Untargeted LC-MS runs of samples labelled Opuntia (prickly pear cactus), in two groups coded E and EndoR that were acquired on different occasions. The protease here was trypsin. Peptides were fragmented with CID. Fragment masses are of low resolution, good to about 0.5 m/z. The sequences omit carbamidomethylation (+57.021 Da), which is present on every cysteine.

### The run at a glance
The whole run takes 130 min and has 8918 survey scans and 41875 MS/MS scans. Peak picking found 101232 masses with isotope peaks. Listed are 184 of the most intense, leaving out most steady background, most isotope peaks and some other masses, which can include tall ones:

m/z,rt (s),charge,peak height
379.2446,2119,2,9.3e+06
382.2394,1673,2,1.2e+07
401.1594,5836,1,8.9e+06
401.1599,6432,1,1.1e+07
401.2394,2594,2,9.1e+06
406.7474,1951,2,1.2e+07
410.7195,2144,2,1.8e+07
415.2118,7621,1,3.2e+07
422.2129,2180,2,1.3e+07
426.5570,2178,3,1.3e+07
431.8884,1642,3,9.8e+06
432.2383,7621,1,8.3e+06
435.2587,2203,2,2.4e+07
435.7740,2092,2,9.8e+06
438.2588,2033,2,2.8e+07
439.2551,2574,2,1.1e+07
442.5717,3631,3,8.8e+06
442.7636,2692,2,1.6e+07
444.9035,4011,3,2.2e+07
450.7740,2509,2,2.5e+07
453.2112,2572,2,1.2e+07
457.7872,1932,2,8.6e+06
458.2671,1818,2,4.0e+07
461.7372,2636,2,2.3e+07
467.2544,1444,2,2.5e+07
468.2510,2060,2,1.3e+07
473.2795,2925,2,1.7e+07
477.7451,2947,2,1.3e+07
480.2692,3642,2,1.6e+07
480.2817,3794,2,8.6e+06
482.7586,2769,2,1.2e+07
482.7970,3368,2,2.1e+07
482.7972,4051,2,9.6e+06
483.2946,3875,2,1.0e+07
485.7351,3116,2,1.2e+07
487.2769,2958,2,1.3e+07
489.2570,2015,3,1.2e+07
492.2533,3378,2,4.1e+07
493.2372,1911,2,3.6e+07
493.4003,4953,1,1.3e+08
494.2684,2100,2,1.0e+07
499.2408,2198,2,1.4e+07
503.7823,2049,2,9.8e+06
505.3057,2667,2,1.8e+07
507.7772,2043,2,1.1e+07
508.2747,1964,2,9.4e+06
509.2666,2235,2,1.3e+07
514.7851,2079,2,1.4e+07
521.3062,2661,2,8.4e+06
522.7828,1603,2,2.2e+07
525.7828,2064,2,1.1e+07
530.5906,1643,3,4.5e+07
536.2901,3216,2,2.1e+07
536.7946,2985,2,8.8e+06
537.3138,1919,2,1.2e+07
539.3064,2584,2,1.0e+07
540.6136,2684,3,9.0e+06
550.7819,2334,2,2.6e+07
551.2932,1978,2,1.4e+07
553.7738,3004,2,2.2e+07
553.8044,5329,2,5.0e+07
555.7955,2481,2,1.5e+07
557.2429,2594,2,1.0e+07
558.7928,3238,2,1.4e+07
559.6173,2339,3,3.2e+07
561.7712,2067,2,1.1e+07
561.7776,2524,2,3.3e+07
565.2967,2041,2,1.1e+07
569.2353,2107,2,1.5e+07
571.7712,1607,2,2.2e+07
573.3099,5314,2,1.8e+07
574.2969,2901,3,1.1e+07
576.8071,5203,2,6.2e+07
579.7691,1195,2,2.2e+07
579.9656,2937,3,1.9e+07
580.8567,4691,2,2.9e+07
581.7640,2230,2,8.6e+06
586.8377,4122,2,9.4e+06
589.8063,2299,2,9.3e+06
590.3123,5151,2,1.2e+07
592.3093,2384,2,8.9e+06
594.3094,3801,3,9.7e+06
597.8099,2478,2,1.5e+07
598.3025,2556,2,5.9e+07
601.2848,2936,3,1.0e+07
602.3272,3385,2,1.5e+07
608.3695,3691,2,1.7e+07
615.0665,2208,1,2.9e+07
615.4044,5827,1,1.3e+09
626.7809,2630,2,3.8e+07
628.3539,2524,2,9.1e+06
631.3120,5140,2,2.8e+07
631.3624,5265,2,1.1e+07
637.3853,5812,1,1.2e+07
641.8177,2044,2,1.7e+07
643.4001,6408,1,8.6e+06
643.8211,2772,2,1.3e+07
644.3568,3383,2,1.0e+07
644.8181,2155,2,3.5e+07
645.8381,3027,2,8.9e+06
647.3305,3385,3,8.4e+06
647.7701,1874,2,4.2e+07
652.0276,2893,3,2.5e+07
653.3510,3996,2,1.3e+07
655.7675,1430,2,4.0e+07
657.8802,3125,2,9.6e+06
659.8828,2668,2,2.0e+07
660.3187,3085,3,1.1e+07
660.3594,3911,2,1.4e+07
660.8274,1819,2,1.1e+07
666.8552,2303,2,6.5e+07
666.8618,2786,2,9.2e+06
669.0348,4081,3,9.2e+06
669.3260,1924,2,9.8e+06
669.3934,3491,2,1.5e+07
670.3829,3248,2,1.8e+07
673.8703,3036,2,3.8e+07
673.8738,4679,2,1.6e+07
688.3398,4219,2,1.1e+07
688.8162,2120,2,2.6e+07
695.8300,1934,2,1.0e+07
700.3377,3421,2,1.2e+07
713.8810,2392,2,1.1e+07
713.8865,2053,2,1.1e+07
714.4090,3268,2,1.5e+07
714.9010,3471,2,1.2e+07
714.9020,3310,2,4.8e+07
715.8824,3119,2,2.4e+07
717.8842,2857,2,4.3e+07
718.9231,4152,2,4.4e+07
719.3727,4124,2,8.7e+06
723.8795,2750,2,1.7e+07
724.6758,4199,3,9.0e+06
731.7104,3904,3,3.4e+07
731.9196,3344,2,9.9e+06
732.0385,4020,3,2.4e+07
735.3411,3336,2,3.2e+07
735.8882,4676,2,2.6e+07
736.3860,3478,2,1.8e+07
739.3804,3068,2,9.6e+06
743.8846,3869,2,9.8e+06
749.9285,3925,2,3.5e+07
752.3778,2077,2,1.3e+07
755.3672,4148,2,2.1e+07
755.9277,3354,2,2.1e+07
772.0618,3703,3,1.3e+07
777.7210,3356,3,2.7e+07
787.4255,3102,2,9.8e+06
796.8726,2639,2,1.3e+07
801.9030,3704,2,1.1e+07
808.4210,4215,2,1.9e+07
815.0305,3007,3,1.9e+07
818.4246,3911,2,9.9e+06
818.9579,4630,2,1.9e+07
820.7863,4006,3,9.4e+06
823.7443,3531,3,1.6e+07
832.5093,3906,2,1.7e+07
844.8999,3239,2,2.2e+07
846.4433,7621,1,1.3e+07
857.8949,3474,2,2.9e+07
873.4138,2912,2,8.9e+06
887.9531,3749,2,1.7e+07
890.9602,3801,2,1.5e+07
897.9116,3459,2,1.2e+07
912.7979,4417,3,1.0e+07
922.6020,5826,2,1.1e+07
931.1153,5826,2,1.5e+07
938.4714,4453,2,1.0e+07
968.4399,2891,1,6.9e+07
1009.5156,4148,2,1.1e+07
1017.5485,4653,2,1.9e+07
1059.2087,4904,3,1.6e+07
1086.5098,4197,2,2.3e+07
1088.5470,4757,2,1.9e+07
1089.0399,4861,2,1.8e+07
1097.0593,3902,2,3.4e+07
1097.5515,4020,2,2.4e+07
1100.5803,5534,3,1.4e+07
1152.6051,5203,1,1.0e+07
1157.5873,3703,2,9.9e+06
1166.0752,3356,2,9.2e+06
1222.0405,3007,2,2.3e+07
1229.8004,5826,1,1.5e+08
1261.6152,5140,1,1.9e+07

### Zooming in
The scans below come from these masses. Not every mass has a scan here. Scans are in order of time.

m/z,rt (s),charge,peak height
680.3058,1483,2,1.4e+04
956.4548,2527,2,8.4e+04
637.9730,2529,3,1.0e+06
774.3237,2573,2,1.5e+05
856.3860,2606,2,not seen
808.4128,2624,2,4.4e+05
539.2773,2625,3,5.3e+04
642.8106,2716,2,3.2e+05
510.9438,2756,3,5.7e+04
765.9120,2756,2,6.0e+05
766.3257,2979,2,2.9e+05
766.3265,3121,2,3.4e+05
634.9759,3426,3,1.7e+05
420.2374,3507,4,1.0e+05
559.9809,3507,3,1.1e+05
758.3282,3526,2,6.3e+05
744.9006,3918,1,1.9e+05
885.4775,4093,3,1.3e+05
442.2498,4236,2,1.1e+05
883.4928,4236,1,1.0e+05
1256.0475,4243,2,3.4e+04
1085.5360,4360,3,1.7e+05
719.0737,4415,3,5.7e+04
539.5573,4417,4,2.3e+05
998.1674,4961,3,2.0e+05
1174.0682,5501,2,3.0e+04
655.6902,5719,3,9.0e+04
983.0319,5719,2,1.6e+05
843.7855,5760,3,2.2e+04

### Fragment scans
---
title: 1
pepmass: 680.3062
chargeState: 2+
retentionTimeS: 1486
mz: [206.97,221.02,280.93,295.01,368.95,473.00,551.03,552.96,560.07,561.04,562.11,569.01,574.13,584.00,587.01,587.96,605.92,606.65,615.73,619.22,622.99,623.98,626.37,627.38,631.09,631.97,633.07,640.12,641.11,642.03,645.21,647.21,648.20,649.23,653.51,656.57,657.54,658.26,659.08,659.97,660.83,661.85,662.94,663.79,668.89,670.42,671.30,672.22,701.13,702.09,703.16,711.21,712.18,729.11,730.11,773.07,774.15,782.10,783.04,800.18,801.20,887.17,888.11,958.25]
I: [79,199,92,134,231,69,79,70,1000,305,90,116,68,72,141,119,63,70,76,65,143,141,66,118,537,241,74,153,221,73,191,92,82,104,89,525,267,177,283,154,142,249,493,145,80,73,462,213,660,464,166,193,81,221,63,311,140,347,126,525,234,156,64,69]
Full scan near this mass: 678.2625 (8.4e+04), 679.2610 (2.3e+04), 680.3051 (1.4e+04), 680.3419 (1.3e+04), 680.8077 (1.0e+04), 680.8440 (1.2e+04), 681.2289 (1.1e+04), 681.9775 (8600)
Best candidate: GN(deam)GGDASVPENDVK
Confidence: 30%
Assignments: 701.13 [y6], 800.18 [y7], 887.17 [y8], 958.25 [y9], 473.00 [b6], 560.07 [b7], 659.08 [b8], 587.01 [y5-NH3], 641.11 [b8-H2O], 671.30 [p-H2O++], 561.04 [b7 M+1], 659.97 [b8 M+1], 801.20 [y7 M+1], 888.11 [y8 M+1]

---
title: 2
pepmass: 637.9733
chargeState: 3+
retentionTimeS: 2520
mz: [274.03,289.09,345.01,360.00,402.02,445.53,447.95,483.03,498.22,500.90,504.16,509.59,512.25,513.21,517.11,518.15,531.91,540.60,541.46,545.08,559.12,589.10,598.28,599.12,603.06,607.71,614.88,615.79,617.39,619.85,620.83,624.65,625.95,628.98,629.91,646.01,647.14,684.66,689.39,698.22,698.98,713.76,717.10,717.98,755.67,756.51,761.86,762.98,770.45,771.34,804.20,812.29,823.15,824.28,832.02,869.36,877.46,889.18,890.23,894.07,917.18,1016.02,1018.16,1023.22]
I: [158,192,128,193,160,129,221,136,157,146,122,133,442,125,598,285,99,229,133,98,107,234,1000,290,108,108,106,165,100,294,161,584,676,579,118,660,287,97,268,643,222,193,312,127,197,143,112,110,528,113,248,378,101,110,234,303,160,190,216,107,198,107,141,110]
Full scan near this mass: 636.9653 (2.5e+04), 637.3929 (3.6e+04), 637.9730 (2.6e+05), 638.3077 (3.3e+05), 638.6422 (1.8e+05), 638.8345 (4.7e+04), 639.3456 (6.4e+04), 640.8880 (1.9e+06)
Best candidate: TGDVITHVAEGDAEDINR
Confidence: 99%
Assignments: 289.09 [y2], 402.02 [y3], 517.11 [y4], 646.01 [y5], 717.10 [y6], 832.02 [y7], 889.18 [y8], 1018.16 [y9], 509.59 [y9++], 545.08 [y10++], 713.76 [y13++], 770.45 [y14++], 877.46 [y16++], 274.03 [b3], 823.15 [b8], 1023.22 [b10], 512.25 [b10++], 540.60 [b11++], 598.28 [b12++], 698.22 [b14++], 755.67 [b15++], 812.29 [b16++], 869.36 [b17++], 624.65 [b13-H2O++], 647.14 [y5 M+1], 717.98 [y6 M+1]

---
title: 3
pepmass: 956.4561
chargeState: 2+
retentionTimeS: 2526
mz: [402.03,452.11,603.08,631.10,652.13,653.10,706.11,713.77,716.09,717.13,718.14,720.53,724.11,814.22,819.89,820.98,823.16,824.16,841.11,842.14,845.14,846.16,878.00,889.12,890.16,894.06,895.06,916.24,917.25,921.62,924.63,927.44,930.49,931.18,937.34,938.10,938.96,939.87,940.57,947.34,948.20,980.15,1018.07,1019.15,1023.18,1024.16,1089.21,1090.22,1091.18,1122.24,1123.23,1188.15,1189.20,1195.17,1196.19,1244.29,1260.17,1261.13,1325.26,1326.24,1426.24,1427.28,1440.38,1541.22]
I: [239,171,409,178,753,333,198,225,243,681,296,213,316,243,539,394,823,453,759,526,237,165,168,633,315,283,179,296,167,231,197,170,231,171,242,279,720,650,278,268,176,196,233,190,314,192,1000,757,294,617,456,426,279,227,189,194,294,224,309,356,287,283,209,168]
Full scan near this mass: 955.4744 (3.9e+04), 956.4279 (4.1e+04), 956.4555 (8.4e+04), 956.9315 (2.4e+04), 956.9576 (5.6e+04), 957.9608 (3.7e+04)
The same neutral mass as scan 2, at another charge and at about the same time. Recurring here: that scan's b8, b10, y3, y6, y8, y9 and y13++.
Best candidate: TGDVITHVAEGDAEDINR
Confidence: 99%
Assignments: 402.03 [y3], 717.13 [y6], 889.12 [y8], 1018.07 [y9], 1089.21 [y10], 1188.15 [y11], 1325.26 [y12], 713.77 [y13++], 819.89 [y15++], 724.11 [b7], 823.16 [b8], 1023.18 [b10], 1195.17 [b12], 814.22 [y7-H2O], 706.11 [b7-H2O], 947.34 [p-H2O++], 718.14 [y6 M+1], 824.16 [b8 M+1], 890.16 [y8 M+1], 1019.15 [y9 M+1], 1024.16 [b10 M+1], 1090.22 [y10 M+1], 1189.20 [y11 M+1], 1196.19 [b12 M+1]

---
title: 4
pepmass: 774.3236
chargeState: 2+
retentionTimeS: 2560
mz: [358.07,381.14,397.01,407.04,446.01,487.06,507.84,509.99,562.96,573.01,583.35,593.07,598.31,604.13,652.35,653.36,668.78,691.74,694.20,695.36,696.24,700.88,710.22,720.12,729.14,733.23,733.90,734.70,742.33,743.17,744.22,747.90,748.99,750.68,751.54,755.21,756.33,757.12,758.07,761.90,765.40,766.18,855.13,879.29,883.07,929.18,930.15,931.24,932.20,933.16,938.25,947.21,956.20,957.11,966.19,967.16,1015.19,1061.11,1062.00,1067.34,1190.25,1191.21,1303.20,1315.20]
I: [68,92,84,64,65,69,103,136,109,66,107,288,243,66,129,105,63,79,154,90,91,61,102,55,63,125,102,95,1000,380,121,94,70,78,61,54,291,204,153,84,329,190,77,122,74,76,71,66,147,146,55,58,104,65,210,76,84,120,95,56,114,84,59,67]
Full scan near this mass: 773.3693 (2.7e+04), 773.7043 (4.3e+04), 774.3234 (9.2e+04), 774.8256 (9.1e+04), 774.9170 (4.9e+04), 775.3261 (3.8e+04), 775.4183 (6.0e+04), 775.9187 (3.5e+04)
Best candidate: M(ox)PLEDSYWESM(ox)K
Confidence: 99%
Assignments: 381.14 [y3], 509.99 [y4], 696.24 [y5], 1061.11 [y8], 1190.25 [y9], 1303.20 [y10], 652.35 [y10++], 700.88 [y11++], 358.07 [b3], 487.06 [b4], 929.18 [y7-NH3], 765.40 [p-H2O++], 1062.00 [y8 M+1], 1191.21 [y9 M+1]

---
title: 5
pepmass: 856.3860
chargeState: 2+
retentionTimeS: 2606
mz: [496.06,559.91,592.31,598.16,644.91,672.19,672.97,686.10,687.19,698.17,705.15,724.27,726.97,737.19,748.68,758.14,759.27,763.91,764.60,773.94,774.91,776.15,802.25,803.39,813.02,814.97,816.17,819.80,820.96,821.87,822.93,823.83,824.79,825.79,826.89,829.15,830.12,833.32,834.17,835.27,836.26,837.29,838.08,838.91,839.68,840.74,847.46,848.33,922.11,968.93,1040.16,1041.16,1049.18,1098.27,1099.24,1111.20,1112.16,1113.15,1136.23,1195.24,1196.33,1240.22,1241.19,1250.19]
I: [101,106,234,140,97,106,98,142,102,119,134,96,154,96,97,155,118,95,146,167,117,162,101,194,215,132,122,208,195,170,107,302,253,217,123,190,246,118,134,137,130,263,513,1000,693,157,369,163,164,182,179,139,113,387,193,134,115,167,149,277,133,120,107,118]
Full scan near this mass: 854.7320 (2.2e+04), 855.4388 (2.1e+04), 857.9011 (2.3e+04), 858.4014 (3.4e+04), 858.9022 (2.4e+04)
Best candidate: AIESAEANLDSDSFDK
Confidence: 90%
Assignments: 496.06 [y4], 698.17 [y6], 672.19 [b7], 847.46 [p-H2O++]

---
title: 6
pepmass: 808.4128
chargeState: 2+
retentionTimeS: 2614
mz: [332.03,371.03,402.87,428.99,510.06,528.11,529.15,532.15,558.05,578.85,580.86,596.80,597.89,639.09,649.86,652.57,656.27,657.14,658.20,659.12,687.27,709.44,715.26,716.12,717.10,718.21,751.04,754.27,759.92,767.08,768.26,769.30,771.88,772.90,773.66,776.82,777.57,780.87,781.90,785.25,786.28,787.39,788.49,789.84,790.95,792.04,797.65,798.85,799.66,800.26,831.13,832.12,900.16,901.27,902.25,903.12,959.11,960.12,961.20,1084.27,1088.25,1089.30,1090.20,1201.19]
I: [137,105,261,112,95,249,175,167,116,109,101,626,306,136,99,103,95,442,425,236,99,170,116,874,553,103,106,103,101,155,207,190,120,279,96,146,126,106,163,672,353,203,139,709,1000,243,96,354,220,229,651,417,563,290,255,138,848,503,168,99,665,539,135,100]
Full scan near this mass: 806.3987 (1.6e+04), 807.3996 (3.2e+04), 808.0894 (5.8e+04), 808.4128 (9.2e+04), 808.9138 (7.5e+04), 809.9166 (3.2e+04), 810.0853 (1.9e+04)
Best candidate: VVDTLEGADPSSLANK
Confidence: 99%
Assignments: 332.03 [y3], 532.15 [y5], 716.12 [y7], 831.13 [y8], 902.25 [y9], 959.11 [y10], 1088.25 [y11], 528.11 [b5], 657.14 [b6], 785.25 [b8], 900.16 [b9], 1084.27 [b11], 510.06 [b5-H2O], 639.09 [b6-H2O], 767.08 [b8-H2O], 786.28 [b8 M+1], 832.12 [y8 M+1], 901.27 [b9 M+1], 903.12 [y9 M+1], 960.12 [y10 M+1], 1089.30 [y11 M+1]

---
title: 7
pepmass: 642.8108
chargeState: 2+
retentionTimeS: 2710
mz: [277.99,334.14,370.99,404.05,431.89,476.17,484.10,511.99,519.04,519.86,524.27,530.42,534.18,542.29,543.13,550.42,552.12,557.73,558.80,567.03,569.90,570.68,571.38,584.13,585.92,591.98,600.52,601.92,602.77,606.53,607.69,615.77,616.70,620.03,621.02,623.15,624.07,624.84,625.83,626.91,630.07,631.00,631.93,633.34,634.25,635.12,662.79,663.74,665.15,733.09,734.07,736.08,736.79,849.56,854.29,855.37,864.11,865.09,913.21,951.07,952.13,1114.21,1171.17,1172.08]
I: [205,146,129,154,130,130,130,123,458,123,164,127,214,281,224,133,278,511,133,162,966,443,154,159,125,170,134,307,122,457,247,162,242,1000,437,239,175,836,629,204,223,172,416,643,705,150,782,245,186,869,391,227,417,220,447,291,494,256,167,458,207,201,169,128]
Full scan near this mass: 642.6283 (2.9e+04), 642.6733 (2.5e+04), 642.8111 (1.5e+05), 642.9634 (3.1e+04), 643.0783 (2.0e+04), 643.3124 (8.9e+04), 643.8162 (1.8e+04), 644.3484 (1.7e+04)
Best candidate: IGYSMITDAEGK
Confidence: 99%
Assignments: 404.05 [y4], 519.04 [y5], 620.03 [y6], 733.09 [y7], 864.11 [y8], 951.07 [y9], 476.17 [y9++], 1114.21 [y10], 557.73 [y10++], 1171.17 [y11], 334.14 [b3], 552.12 [b5], 665.15 [b6], 633.34 [p-H2O++], 519.86 [y5 M+1], 621.02 [y6 M+1], 734.07 [y7 M+1], 865.09 [y8 M+1], 1172.08 [y11 M+1]

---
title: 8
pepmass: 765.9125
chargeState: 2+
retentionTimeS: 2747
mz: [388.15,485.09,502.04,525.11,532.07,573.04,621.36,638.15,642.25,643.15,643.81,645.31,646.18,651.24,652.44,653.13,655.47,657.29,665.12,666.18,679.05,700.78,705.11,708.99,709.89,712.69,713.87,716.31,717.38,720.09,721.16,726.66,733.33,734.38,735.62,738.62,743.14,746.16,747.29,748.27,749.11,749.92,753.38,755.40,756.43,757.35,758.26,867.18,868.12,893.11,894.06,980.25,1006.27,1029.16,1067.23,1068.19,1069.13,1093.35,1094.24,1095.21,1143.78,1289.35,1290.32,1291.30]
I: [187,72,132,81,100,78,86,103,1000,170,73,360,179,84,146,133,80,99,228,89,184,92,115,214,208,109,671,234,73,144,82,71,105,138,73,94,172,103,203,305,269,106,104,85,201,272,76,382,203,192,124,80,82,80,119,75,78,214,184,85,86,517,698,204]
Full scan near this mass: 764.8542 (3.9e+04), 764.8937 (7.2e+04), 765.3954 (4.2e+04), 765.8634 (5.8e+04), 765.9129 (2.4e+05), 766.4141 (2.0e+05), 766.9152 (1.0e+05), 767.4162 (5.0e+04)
Best candidate: (ac)-AKPVSIEVYNPSGK
Confidence: 99%
Assignments: 388.15 [y4], 502.04 [y5], 665.12 [y6], 893.11 [y8], 1006.27 [y9], 1093.35 [y10], 1289.35 [y12], 645.31 [y12++], 525.11 [b5], 638.15 [b6], 1029.16 [b9], 485.09 [y5-NH3], 666.18 [y6 M+1], 894.06 [y8 M+1], 1094.24 [y10 M+1]

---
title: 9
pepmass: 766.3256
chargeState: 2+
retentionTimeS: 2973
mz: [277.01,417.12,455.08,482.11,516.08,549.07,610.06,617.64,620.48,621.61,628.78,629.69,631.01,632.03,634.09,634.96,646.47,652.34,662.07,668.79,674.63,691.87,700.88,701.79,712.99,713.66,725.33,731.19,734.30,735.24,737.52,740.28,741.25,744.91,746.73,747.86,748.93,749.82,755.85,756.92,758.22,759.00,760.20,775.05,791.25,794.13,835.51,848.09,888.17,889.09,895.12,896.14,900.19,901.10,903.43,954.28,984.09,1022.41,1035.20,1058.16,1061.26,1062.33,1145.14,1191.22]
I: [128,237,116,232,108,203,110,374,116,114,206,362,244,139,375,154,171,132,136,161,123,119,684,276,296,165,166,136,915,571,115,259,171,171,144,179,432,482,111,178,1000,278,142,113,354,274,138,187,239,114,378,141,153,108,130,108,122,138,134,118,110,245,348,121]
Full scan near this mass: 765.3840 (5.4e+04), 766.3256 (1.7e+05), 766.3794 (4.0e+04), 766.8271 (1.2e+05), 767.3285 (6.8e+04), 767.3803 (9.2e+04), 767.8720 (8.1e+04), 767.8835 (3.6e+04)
Relative to scan 4, the neutral mass is about 16.00 Da lighter. Recurring here: scan 4's y8, y10++ and y11++.
Best candidate: MPLEDSYWESM(ox)K
Confidence: 90%
Assignments: 1061.26 [y8], 652.34 [y10++], 700.88 [y11++], 1022.41 [b8], 758.22 [p-NH3++]

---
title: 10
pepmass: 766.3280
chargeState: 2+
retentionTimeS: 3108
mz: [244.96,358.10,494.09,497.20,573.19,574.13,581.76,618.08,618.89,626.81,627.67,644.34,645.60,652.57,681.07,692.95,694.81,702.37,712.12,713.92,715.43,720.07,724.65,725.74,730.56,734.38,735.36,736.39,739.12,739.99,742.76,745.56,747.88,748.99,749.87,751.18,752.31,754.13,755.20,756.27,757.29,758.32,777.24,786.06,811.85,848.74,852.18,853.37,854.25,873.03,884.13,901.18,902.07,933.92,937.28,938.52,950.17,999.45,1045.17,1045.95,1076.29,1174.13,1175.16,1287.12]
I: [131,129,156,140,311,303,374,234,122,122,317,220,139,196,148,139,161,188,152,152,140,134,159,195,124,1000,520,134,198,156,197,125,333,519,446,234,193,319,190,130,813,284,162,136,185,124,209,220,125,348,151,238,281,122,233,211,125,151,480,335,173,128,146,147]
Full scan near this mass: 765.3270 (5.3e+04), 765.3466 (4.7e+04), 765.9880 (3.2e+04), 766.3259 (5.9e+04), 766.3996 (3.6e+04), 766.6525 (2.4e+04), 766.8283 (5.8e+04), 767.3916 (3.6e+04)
Relative to scan 4, this peptide measures about 15.99 Da lighter. The peaks in common include scan 4's b3. Shifted by that mass, divided by the ion's charge: that scan's y4 to 494.09, y8 to 1045.17, y10++ to 644.34, y11++ to 692.95.
Best candidate: M(ox)PLEDSYWESMK
Confidence: 90%
Assignments: 494.09 [y4], 1045.17 [y8], 644.34 [y10++], 692.95 [y11++], 244.96 [b2], 358.10 [b3], 852.18 [b7], 757.29 [p-H2O++]

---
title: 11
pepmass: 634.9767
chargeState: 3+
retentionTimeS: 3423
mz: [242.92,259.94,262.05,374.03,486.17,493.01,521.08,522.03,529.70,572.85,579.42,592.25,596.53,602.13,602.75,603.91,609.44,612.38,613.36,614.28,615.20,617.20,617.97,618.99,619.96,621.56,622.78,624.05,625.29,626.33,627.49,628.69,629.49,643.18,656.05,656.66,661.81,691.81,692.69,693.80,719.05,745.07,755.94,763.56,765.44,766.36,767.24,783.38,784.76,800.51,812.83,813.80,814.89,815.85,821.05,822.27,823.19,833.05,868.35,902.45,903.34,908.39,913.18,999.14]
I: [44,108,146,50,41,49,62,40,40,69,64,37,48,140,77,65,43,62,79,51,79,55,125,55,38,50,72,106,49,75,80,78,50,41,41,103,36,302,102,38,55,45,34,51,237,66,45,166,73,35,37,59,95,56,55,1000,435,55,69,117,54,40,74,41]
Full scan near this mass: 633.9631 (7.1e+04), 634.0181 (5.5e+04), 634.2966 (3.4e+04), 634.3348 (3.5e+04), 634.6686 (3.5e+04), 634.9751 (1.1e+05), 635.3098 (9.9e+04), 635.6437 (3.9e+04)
Best candidate: VCNFASGLVGLGHDVDSR
Confidence: 99%
Assignments: 262.05 [y2], 691.81 [y14++], 765.44 [y15++], 822.27 [y16++], 902.45 [y17++], 602.13 [y17+++], 259.94 [b2], 374.03 [b3], 521.08 [b4], 592.25 [b5], 656.66 [y13++ or b13++]

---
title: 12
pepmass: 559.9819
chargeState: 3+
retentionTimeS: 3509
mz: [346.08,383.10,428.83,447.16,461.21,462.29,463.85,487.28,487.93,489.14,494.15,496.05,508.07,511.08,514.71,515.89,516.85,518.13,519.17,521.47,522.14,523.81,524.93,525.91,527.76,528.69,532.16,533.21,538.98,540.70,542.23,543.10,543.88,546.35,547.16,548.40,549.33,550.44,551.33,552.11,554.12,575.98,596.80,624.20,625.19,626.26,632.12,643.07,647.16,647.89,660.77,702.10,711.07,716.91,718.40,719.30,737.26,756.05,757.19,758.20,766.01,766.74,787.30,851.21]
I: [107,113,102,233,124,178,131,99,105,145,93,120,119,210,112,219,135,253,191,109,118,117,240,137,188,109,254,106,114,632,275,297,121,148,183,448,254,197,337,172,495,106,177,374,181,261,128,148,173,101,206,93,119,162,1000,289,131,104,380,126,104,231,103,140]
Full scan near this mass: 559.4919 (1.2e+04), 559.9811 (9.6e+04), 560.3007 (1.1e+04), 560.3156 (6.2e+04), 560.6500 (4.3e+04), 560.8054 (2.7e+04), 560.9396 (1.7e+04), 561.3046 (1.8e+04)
Best candidate: NKDGLDIANLLQHVK
Confidence: 99%
Assignments: 383.10 [y3], 624.20 [y5], 718.40 [y13++], 527.76 [b10++], 716.91 [b13++], 554.12 [p-H2O+++], 625.19 [y5 M+1]

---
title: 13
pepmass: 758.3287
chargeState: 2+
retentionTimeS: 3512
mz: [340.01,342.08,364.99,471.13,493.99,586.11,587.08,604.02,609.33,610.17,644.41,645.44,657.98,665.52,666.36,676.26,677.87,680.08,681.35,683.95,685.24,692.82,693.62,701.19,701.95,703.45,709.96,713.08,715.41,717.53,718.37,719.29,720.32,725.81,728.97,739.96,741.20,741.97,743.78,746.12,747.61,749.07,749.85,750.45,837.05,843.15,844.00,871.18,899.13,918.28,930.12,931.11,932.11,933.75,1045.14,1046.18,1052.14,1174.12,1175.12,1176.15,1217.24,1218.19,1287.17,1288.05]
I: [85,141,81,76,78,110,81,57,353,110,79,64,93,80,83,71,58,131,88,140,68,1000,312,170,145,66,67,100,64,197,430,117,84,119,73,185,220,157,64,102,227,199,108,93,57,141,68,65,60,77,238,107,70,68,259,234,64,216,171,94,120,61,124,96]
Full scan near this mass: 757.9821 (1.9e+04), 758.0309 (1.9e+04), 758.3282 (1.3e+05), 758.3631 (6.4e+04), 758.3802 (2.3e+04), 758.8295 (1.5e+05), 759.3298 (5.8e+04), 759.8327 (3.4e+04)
Against scan 10, this peptide measures about 16.00 Da lighter. Recurring here: that scan's y4, y8 and y11++. Shifted by that mass: that scan's b3 to 342.08.
Best candidate: MPLEDSYWESMK
Confidence: 99%
Assignments: 364.99 [y3], 493.99 [y4], 680.08 [y5], 843.15 [y6], 930.12 [y7], 1045.14 [y8], 1174.12 [y9], 1287.17 [y10], 692.82 [y11++], 342.08 [b3], 471.13 [b4], 586.11 [b5], 749.07 [p-H2O++], 844.00 [y6 M+1], 931.11 [y7 M+1], 1175.12 [y9 M+1], 1288.05 [y10 M+1]

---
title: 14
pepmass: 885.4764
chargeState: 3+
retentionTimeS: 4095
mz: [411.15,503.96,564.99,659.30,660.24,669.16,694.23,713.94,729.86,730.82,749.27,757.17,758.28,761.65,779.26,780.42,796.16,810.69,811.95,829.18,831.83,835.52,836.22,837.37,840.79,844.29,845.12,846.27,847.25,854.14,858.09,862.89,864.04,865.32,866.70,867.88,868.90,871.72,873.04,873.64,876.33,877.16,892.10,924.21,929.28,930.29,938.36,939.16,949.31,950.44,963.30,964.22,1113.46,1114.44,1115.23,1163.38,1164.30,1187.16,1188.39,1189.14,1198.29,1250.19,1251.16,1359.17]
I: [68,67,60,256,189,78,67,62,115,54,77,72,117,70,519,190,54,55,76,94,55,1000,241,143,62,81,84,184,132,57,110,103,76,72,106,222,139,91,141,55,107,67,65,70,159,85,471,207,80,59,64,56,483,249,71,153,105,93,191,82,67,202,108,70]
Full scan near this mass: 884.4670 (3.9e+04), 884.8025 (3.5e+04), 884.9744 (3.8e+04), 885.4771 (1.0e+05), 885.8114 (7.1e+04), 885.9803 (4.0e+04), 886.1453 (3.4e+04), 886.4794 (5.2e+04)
Best candidate: ESLTVARPPEVSAPDAAALPVAALTAH
Confidence: 90%
Assignments: 779.26 [y8], 659.30 [y14++], 1163.38 [y24++], 846.27 [b17++], 938.36 [b19++], 1250.19 [b26++], 892.10 [y19-H2O++], 873.04 [b18-H2O++], 780.42 [y8 M+1]

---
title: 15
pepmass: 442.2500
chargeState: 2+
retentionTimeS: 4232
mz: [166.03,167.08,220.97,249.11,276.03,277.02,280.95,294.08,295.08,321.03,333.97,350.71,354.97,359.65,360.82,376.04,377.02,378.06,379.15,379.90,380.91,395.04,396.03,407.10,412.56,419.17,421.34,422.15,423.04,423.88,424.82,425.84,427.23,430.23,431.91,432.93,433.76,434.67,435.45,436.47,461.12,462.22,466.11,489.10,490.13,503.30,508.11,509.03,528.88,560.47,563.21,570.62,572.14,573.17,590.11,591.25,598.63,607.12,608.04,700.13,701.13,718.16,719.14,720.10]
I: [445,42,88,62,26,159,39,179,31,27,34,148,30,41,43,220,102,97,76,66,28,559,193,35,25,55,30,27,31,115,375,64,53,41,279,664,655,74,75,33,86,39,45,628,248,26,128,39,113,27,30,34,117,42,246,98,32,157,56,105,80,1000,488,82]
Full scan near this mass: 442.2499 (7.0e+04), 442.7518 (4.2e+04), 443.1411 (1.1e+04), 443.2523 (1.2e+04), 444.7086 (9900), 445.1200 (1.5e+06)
Best candidate: IYVLTQF
Confidence: 98%
Assignments: 166.03 [y1], 294.08 [y2], 395.04 [y3], 508.11 [y4], 607.12 [y5], 277.02 [b2], 376.04 [b3], 489.10 [b4], 590.11 [b5], 718.16 [b6], 276.03 [y2-H2O], 572.14 [b5-H2O], 700.13 [b6-H2O], 249.11 [a2], 432.93 [p-H2O++], 396.03 [y3 M+1], 490.13 [b4 M+1], 509.03 [y4 M+1], 573.17 [b5-H2O M+1], 591.25 [b5 M+1], 608.04 [y5 M+1], 719.14 [b6 M+1]

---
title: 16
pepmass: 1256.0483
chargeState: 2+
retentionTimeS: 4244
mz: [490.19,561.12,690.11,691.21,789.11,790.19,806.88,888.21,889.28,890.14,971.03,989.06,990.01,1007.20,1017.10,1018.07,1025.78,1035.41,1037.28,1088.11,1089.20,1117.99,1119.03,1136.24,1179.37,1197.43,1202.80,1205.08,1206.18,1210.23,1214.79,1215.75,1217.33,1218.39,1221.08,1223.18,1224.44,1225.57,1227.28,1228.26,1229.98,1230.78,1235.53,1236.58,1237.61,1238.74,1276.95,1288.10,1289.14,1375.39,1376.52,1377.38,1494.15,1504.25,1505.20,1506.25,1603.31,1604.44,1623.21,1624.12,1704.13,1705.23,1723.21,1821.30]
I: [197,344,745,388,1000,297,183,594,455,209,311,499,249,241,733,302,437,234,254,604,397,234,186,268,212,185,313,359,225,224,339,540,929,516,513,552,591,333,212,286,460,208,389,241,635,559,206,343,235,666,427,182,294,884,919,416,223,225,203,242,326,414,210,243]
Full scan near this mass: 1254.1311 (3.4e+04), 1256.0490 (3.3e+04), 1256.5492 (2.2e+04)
Best candidate: DDSSESDATVESAEAEVVEASEVR
Confidence: 99%
Assignments: 490.19 [y4], 561.12 [y5], 690.11 [y6], 789.11 [y7], 888.21 [y8], 1017.10 [y9], 1088.11 [y10], 1217.33 [y11], 1375.39 [y13], 1504.25 [y14], 1603.31 [y15], 806.88 [b8], 1007.20 [b10], 1136.24 [b11], 1223.18 [b12], 1494.15 [b15], 1623.21 [b16], 1821.30 [b18], 1117.99 [b11-H2O], 989.06 [b10-H2O or y19++], 691.21 [y6 M+1], 790.19 [y7 M+1], 1018.07 [y9 M+1], 1089.20 [y10 M+1], 1119.03 [b11-H2O M+1], 1218.39 [y11 M+1], 1376.52 [y13 M+1], 1505.20 [y14 M+1], 1604.44 [y15 M+1], 1624.12 [b16 M+1]

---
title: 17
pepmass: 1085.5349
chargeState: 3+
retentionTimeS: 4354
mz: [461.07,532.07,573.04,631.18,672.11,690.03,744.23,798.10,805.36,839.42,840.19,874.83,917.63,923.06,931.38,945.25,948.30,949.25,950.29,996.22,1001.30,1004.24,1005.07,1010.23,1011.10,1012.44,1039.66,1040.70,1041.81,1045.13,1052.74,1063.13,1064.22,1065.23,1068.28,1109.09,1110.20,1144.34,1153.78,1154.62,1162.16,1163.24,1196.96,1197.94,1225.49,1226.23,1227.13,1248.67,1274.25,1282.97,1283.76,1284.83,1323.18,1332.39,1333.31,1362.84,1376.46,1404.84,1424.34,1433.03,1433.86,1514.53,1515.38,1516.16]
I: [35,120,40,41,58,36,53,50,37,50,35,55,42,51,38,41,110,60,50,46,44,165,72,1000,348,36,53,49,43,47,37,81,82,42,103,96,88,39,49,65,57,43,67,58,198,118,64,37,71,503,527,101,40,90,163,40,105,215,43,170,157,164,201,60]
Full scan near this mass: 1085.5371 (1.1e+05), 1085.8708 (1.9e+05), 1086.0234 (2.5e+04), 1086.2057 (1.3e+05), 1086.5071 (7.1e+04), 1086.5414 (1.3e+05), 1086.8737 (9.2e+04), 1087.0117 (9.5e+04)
Best candidate: IIYGGSVN(deam)GGNCAELAKEEDIDGFLVGGASLK
Confidence: 95%
Assignments: 532.07 [y6], 631.18 [y7], 744.23 [y8], 948.30 [y10], 1063.13 [y11], 839.42 [y16++], 874.83 [y17++], 1196.96 [y23++], 1225.49 [y24++], 1282.97 [y25++], 1332.39 [y26++], 1404.84 [y28++], 1433.03 [y29++], 1514.53 [y30++], 1010.23 [y30+++], 805.36 [b8], 1153.78 [b22++], 573.04 [b6-H2O], 672.11 [b7-H2O], 1376.46 [b14-NH3 or y27++], 949.25 [y10 M+1]

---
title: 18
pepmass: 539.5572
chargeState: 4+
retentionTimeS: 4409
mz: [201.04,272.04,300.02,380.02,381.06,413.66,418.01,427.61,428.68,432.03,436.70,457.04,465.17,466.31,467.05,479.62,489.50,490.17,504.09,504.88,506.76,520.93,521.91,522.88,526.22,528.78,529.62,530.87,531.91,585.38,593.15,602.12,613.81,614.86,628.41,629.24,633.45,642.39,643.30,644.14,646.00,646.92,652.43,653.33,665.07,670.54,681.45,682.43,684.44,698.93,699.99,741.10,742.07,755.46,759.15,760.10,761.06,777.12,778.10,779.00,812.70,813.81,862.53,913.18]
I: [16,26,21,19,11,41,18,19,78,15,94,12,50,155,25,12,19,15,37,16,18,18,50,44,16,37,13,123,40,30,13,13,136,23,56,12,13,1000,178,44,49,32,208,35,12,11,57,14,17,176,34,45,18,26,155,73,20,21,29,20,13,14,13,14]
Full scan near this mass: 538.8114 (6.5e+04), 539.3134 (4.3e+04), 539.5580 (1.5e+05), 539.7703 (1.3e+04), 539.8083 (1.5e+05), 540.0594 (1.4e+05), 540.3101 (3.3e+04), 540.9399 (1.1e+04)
Best candidate: LSACVDLLGGLVHGVIGHPLK
Confidence: 99%
Assignments: 528.78 [y10++], 585.38 [y11++], 613.81 [y12++], 642.39 [y13++], 698.93 [y14++], 466.31 [y14+++], 755.46 [y15++], 652.43 [y19+++], 272.04 [b3], 530.87 [b5], 646.00 [b6], 759.15 [b7], 436.70 [b8++], 741.10 [b7-H2O], 531.91 [b5 M+1], 742.07 [b7-H2O M+1], 760.10 [b7 M+1]

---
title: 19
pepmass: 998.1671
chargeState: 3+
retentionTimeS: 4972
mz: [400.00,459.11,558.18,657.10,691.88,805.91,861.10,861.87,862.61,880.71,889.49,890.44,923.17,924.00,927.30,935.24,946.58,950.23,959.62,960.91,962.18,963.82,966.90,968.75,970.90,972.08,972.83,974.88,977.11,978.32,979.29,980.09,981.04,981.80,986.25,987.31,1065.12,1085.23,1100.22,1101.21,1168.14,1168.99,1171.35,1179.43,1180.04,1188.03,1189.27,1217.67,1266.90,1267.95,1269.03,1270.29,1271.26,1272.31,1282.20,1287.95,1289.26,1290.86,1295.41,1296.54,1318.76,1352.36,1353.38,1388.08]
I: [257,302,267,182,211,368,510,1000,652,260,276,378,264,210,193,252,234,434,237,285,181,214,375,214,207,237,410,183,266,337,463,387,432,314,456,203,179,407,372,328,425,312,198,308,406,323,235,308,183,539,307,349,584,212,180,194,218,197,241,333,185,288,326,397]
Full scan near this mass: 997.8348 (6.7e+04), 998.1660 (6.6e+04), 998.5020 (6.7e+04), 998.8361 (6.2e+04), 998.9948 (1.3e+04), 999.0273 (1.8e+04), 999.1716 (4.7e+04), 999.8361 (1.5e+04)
Best candidate: unassigned

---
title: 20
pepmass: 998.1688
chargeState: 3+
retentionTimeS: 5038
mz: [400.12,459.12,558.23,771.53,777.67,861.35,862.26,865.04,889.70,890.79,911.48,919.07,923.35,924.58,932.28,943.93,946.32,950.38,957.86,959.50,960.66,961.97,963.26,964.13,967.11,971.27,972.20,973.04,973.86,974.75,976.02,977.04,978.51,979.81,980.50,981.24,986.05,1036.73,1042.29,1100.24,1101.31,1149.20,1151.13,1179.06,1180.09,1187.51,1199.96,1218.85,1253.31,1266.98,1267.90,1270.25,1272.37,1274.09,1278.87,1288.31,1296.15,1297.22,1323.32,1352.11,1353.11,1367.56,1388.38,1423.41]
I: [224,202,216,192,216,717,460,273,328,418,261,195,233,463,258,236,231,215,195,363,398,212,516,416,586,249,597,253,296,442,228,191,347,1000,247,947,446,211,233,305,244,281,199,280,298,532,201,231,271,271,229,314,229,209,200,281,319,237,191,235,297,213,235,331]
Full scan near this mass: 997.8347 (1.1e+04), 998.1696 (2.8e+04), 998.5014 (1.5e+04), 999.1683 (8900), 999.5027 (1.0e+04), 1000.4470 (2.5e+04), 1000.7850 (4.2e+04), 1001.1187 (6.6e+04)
Best candidate: SGAAISMPGM(ox)MDTVLNLGLNDEVVTGLAAK with an M+1 precursor
Confidence: 20%
Alternative assignments: SGAAISMPGMM(ox)DTVLNLGLNDEVVTGLAAK with an M+1 precursor, probability 10%
Assignments under the best match: 1187.51 [y23++], 1253.31 [y24++], 1353.11 [y26++], 400.12 [b5], 1266.98 [b25++], 1352.11 [b27++], 1423.41 [b29++]

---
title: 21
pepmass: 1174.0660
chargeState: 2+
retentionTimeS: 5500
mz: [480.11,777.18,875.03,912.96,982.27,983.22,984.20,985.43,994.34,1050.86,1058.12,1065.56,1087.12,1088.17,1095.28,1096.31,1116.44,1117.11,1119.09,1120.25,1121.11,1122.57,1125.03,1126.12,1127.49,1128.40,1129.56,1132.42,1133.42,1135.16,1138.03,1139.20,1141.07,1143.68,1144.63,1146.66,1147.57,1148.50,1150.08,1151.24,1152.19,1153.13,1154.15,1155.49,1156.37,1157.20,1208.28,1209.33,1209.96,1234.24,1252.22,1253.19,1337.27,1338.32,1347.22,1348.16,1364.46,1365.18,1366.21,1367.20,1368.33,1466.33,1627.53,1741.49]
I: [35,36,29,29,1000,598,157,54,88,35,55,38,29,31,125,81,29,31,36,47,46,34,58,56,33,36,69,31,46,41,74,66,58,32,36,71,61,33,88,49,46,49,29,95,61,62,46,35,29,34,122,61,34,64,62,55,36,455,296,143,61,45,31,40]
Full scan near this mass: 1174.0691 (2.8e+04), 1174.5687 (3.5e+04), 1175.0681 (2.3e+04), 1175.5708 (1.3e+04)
Best candidate: VFIMDN(deam)CEEIIPEYLSFVK
Confidence: 65%
Alternative assignments: VFIMDN(deam)CEELIPEYLSFVK, probability 30%
Assignments under the best match: 480.11 [y4], 982.27 [y8], 1095.28 [y9], 1741.49 [y14], 994.34 [y16++], 1050.86 [y17++], 1252.22 [b10], 1365.18 [b11], 1234.24 [b10-H2O], 1347.22 [b11-H2O], 983.22 [y8 M+1], 1096.31 [y9 M+1], 1253.19 [b10 M+1], 1348.16 [b11-H2O M+1], 1366.21 [b11 M+1]

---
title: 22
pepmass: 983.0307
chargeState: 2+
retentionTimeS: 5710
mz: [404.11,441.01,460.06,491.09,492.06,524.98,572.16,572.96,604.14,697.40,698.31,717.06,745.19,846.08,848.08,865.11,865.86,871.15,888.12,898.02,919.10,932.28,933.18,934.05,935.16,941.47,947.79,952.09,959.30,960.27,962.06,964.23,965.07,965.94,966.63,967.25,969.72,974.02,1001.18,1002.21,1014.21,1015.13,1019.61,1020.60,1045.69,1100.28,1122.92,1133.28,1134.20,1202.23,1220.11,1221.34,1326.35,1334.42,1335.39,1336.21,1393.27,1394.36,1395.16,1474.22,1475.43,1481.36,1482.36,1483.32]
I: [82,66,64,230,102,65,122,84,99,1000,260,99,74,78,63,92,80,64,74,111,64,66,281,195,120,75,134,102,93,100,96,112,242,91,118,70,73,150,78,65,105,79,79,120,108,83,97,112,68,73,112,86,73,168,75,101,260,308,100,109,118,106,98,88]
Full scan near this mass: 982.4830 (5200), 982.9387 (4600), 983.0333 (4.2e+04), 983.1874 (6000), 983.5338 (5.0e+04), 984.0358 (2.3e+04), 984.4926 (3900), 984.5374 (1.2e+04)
Best candidate: AVVDVFNSSISELISSVAK
Confidence: 99%
Assignments: 404.11 [y4], 491.09 [y5], 604.14 [y6], 846.08 [y8], 933.18 [y9], 1133.28 [y11], 1334.42 [y13], 1481.36 [y14], 848.08 [y16++], 898.02 [y17++], 745.19 [b7], 919.10 [b9], 1202.23 [y12-H2O], 1014.21 [b10-H2O], 717.06 [y7 or a7], 974.02 [p-H2O++], 492.06 [y5 M+1], 934.05 [y9 M+1], 1134.20 [y11 M+1], 1335.39 [y13 M+1], 1482.36 [y14 M+1]

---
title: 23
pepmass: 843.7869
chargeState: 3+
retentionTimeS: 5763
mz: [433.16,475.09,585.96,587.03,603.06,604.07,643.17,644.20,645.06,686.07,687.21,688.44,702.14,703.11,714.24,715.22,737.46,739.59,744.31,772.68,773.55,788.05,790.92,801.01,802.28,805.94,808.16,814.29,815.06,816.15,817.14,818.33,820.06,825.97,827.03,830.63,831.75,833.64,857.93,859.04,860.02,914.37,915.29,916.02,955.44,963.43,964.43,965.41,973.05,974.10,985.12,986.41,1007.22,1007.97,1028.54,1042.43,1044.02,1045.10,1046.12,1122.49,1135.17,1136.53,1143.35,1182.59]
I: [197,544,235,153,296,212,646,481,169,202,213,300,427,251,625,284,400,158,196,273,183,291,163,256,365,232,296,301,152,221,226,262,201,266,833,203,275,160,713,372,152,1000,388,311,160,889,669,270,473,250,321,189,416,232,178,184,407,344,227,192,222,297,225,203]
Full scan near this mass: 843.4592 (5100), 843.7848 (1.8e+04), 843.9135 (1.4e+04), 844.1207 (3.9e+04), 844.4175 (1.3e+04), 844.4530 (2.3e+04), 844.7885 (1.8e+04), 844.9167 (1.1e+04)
Best candidate: EGVCAASLPTTMGVVAGLLVQNTLK
Confidence: 90%
Assignments: 475.09 [y4], 603.06 [y5], 702.14 [y6], 985.12 [y9], 1007.22 [y20++], 1042.43 [y21++], 1122.49 [y22++], 788.05 [b8], 986.41 [b10], 737.46 [b15++], 857.93 [b18++], 914.37 [b19++], 772.68 [b16++ or y15++], 703.11 [y6 M+1]

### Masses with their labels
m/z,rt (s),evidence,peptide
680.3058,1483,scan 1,GN(deam)GGDASVPENDVK (only a guess)
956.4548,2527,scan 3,TGDVITHVAEGDAEDINR
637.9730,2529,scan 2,TGDVITHVAEGDAEDINR
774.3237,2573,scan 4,M(ox)PLEDSYWESM(ox)K
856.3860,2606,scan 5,AIESAEANLDSDSFDK
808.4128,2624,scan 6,VVDTLEGADPSSLANK
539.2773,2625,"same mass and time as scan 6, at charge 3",VVDTLEGADPSSLANK
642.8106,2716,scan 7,IGYSMITDAEGK
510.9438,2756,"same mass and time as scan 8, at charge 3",(ac)-AKPVSIEVYNPSGK
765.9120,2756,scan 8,(ac)-AKPVSIEVYNPSGK
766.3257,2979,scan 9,MPLEDSYWESM(ox)K
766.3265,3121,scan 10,M(ox)PLEDSYWESMK
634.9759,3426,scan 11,VCNFASGLVGLGHDVDSR
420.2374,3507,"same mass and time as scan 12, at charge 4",NKDGLDIANLLQHVK
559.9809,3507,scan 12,NKDGLDIANLLQHVK
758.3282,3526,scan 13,MPLEDSYWESMK
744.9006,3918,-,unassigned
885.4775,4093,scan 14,ESLTVARPPEVSAPDAAALPVAALTAH
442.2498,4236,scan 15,IYVLTQF
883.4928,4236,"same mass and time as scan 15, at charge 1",IYVLTQF
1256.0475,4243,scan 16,DDSSESDATVESAEAEVVEASEVR
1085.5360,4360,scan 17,IIYGGSVN(deam)GGNCAELAKEEDIDGFLVGGASLK
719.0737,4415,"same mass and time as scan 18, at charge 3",LSACVDLLGGLVHGVIGHPLK
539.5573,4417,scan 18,LSACVDLLGGLVHGVIGHPLK
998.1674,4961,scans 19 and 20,SGAAISMPGM(ox)MDTVLNLGLNDEVVTGLAAK with an M+1 precursor (only a guess)
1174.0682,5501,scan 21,VFIMDN(deam)CEEIIPEYLSFVK (I or L uncertain)
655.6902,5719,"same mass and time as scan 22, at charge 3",AVVDVFNSSISELISSVAK
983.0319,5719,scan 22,AVVDVFNSSISELISSVAK
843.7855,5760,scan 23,EGVCAASLPTTMGVVAGLLVQNTLK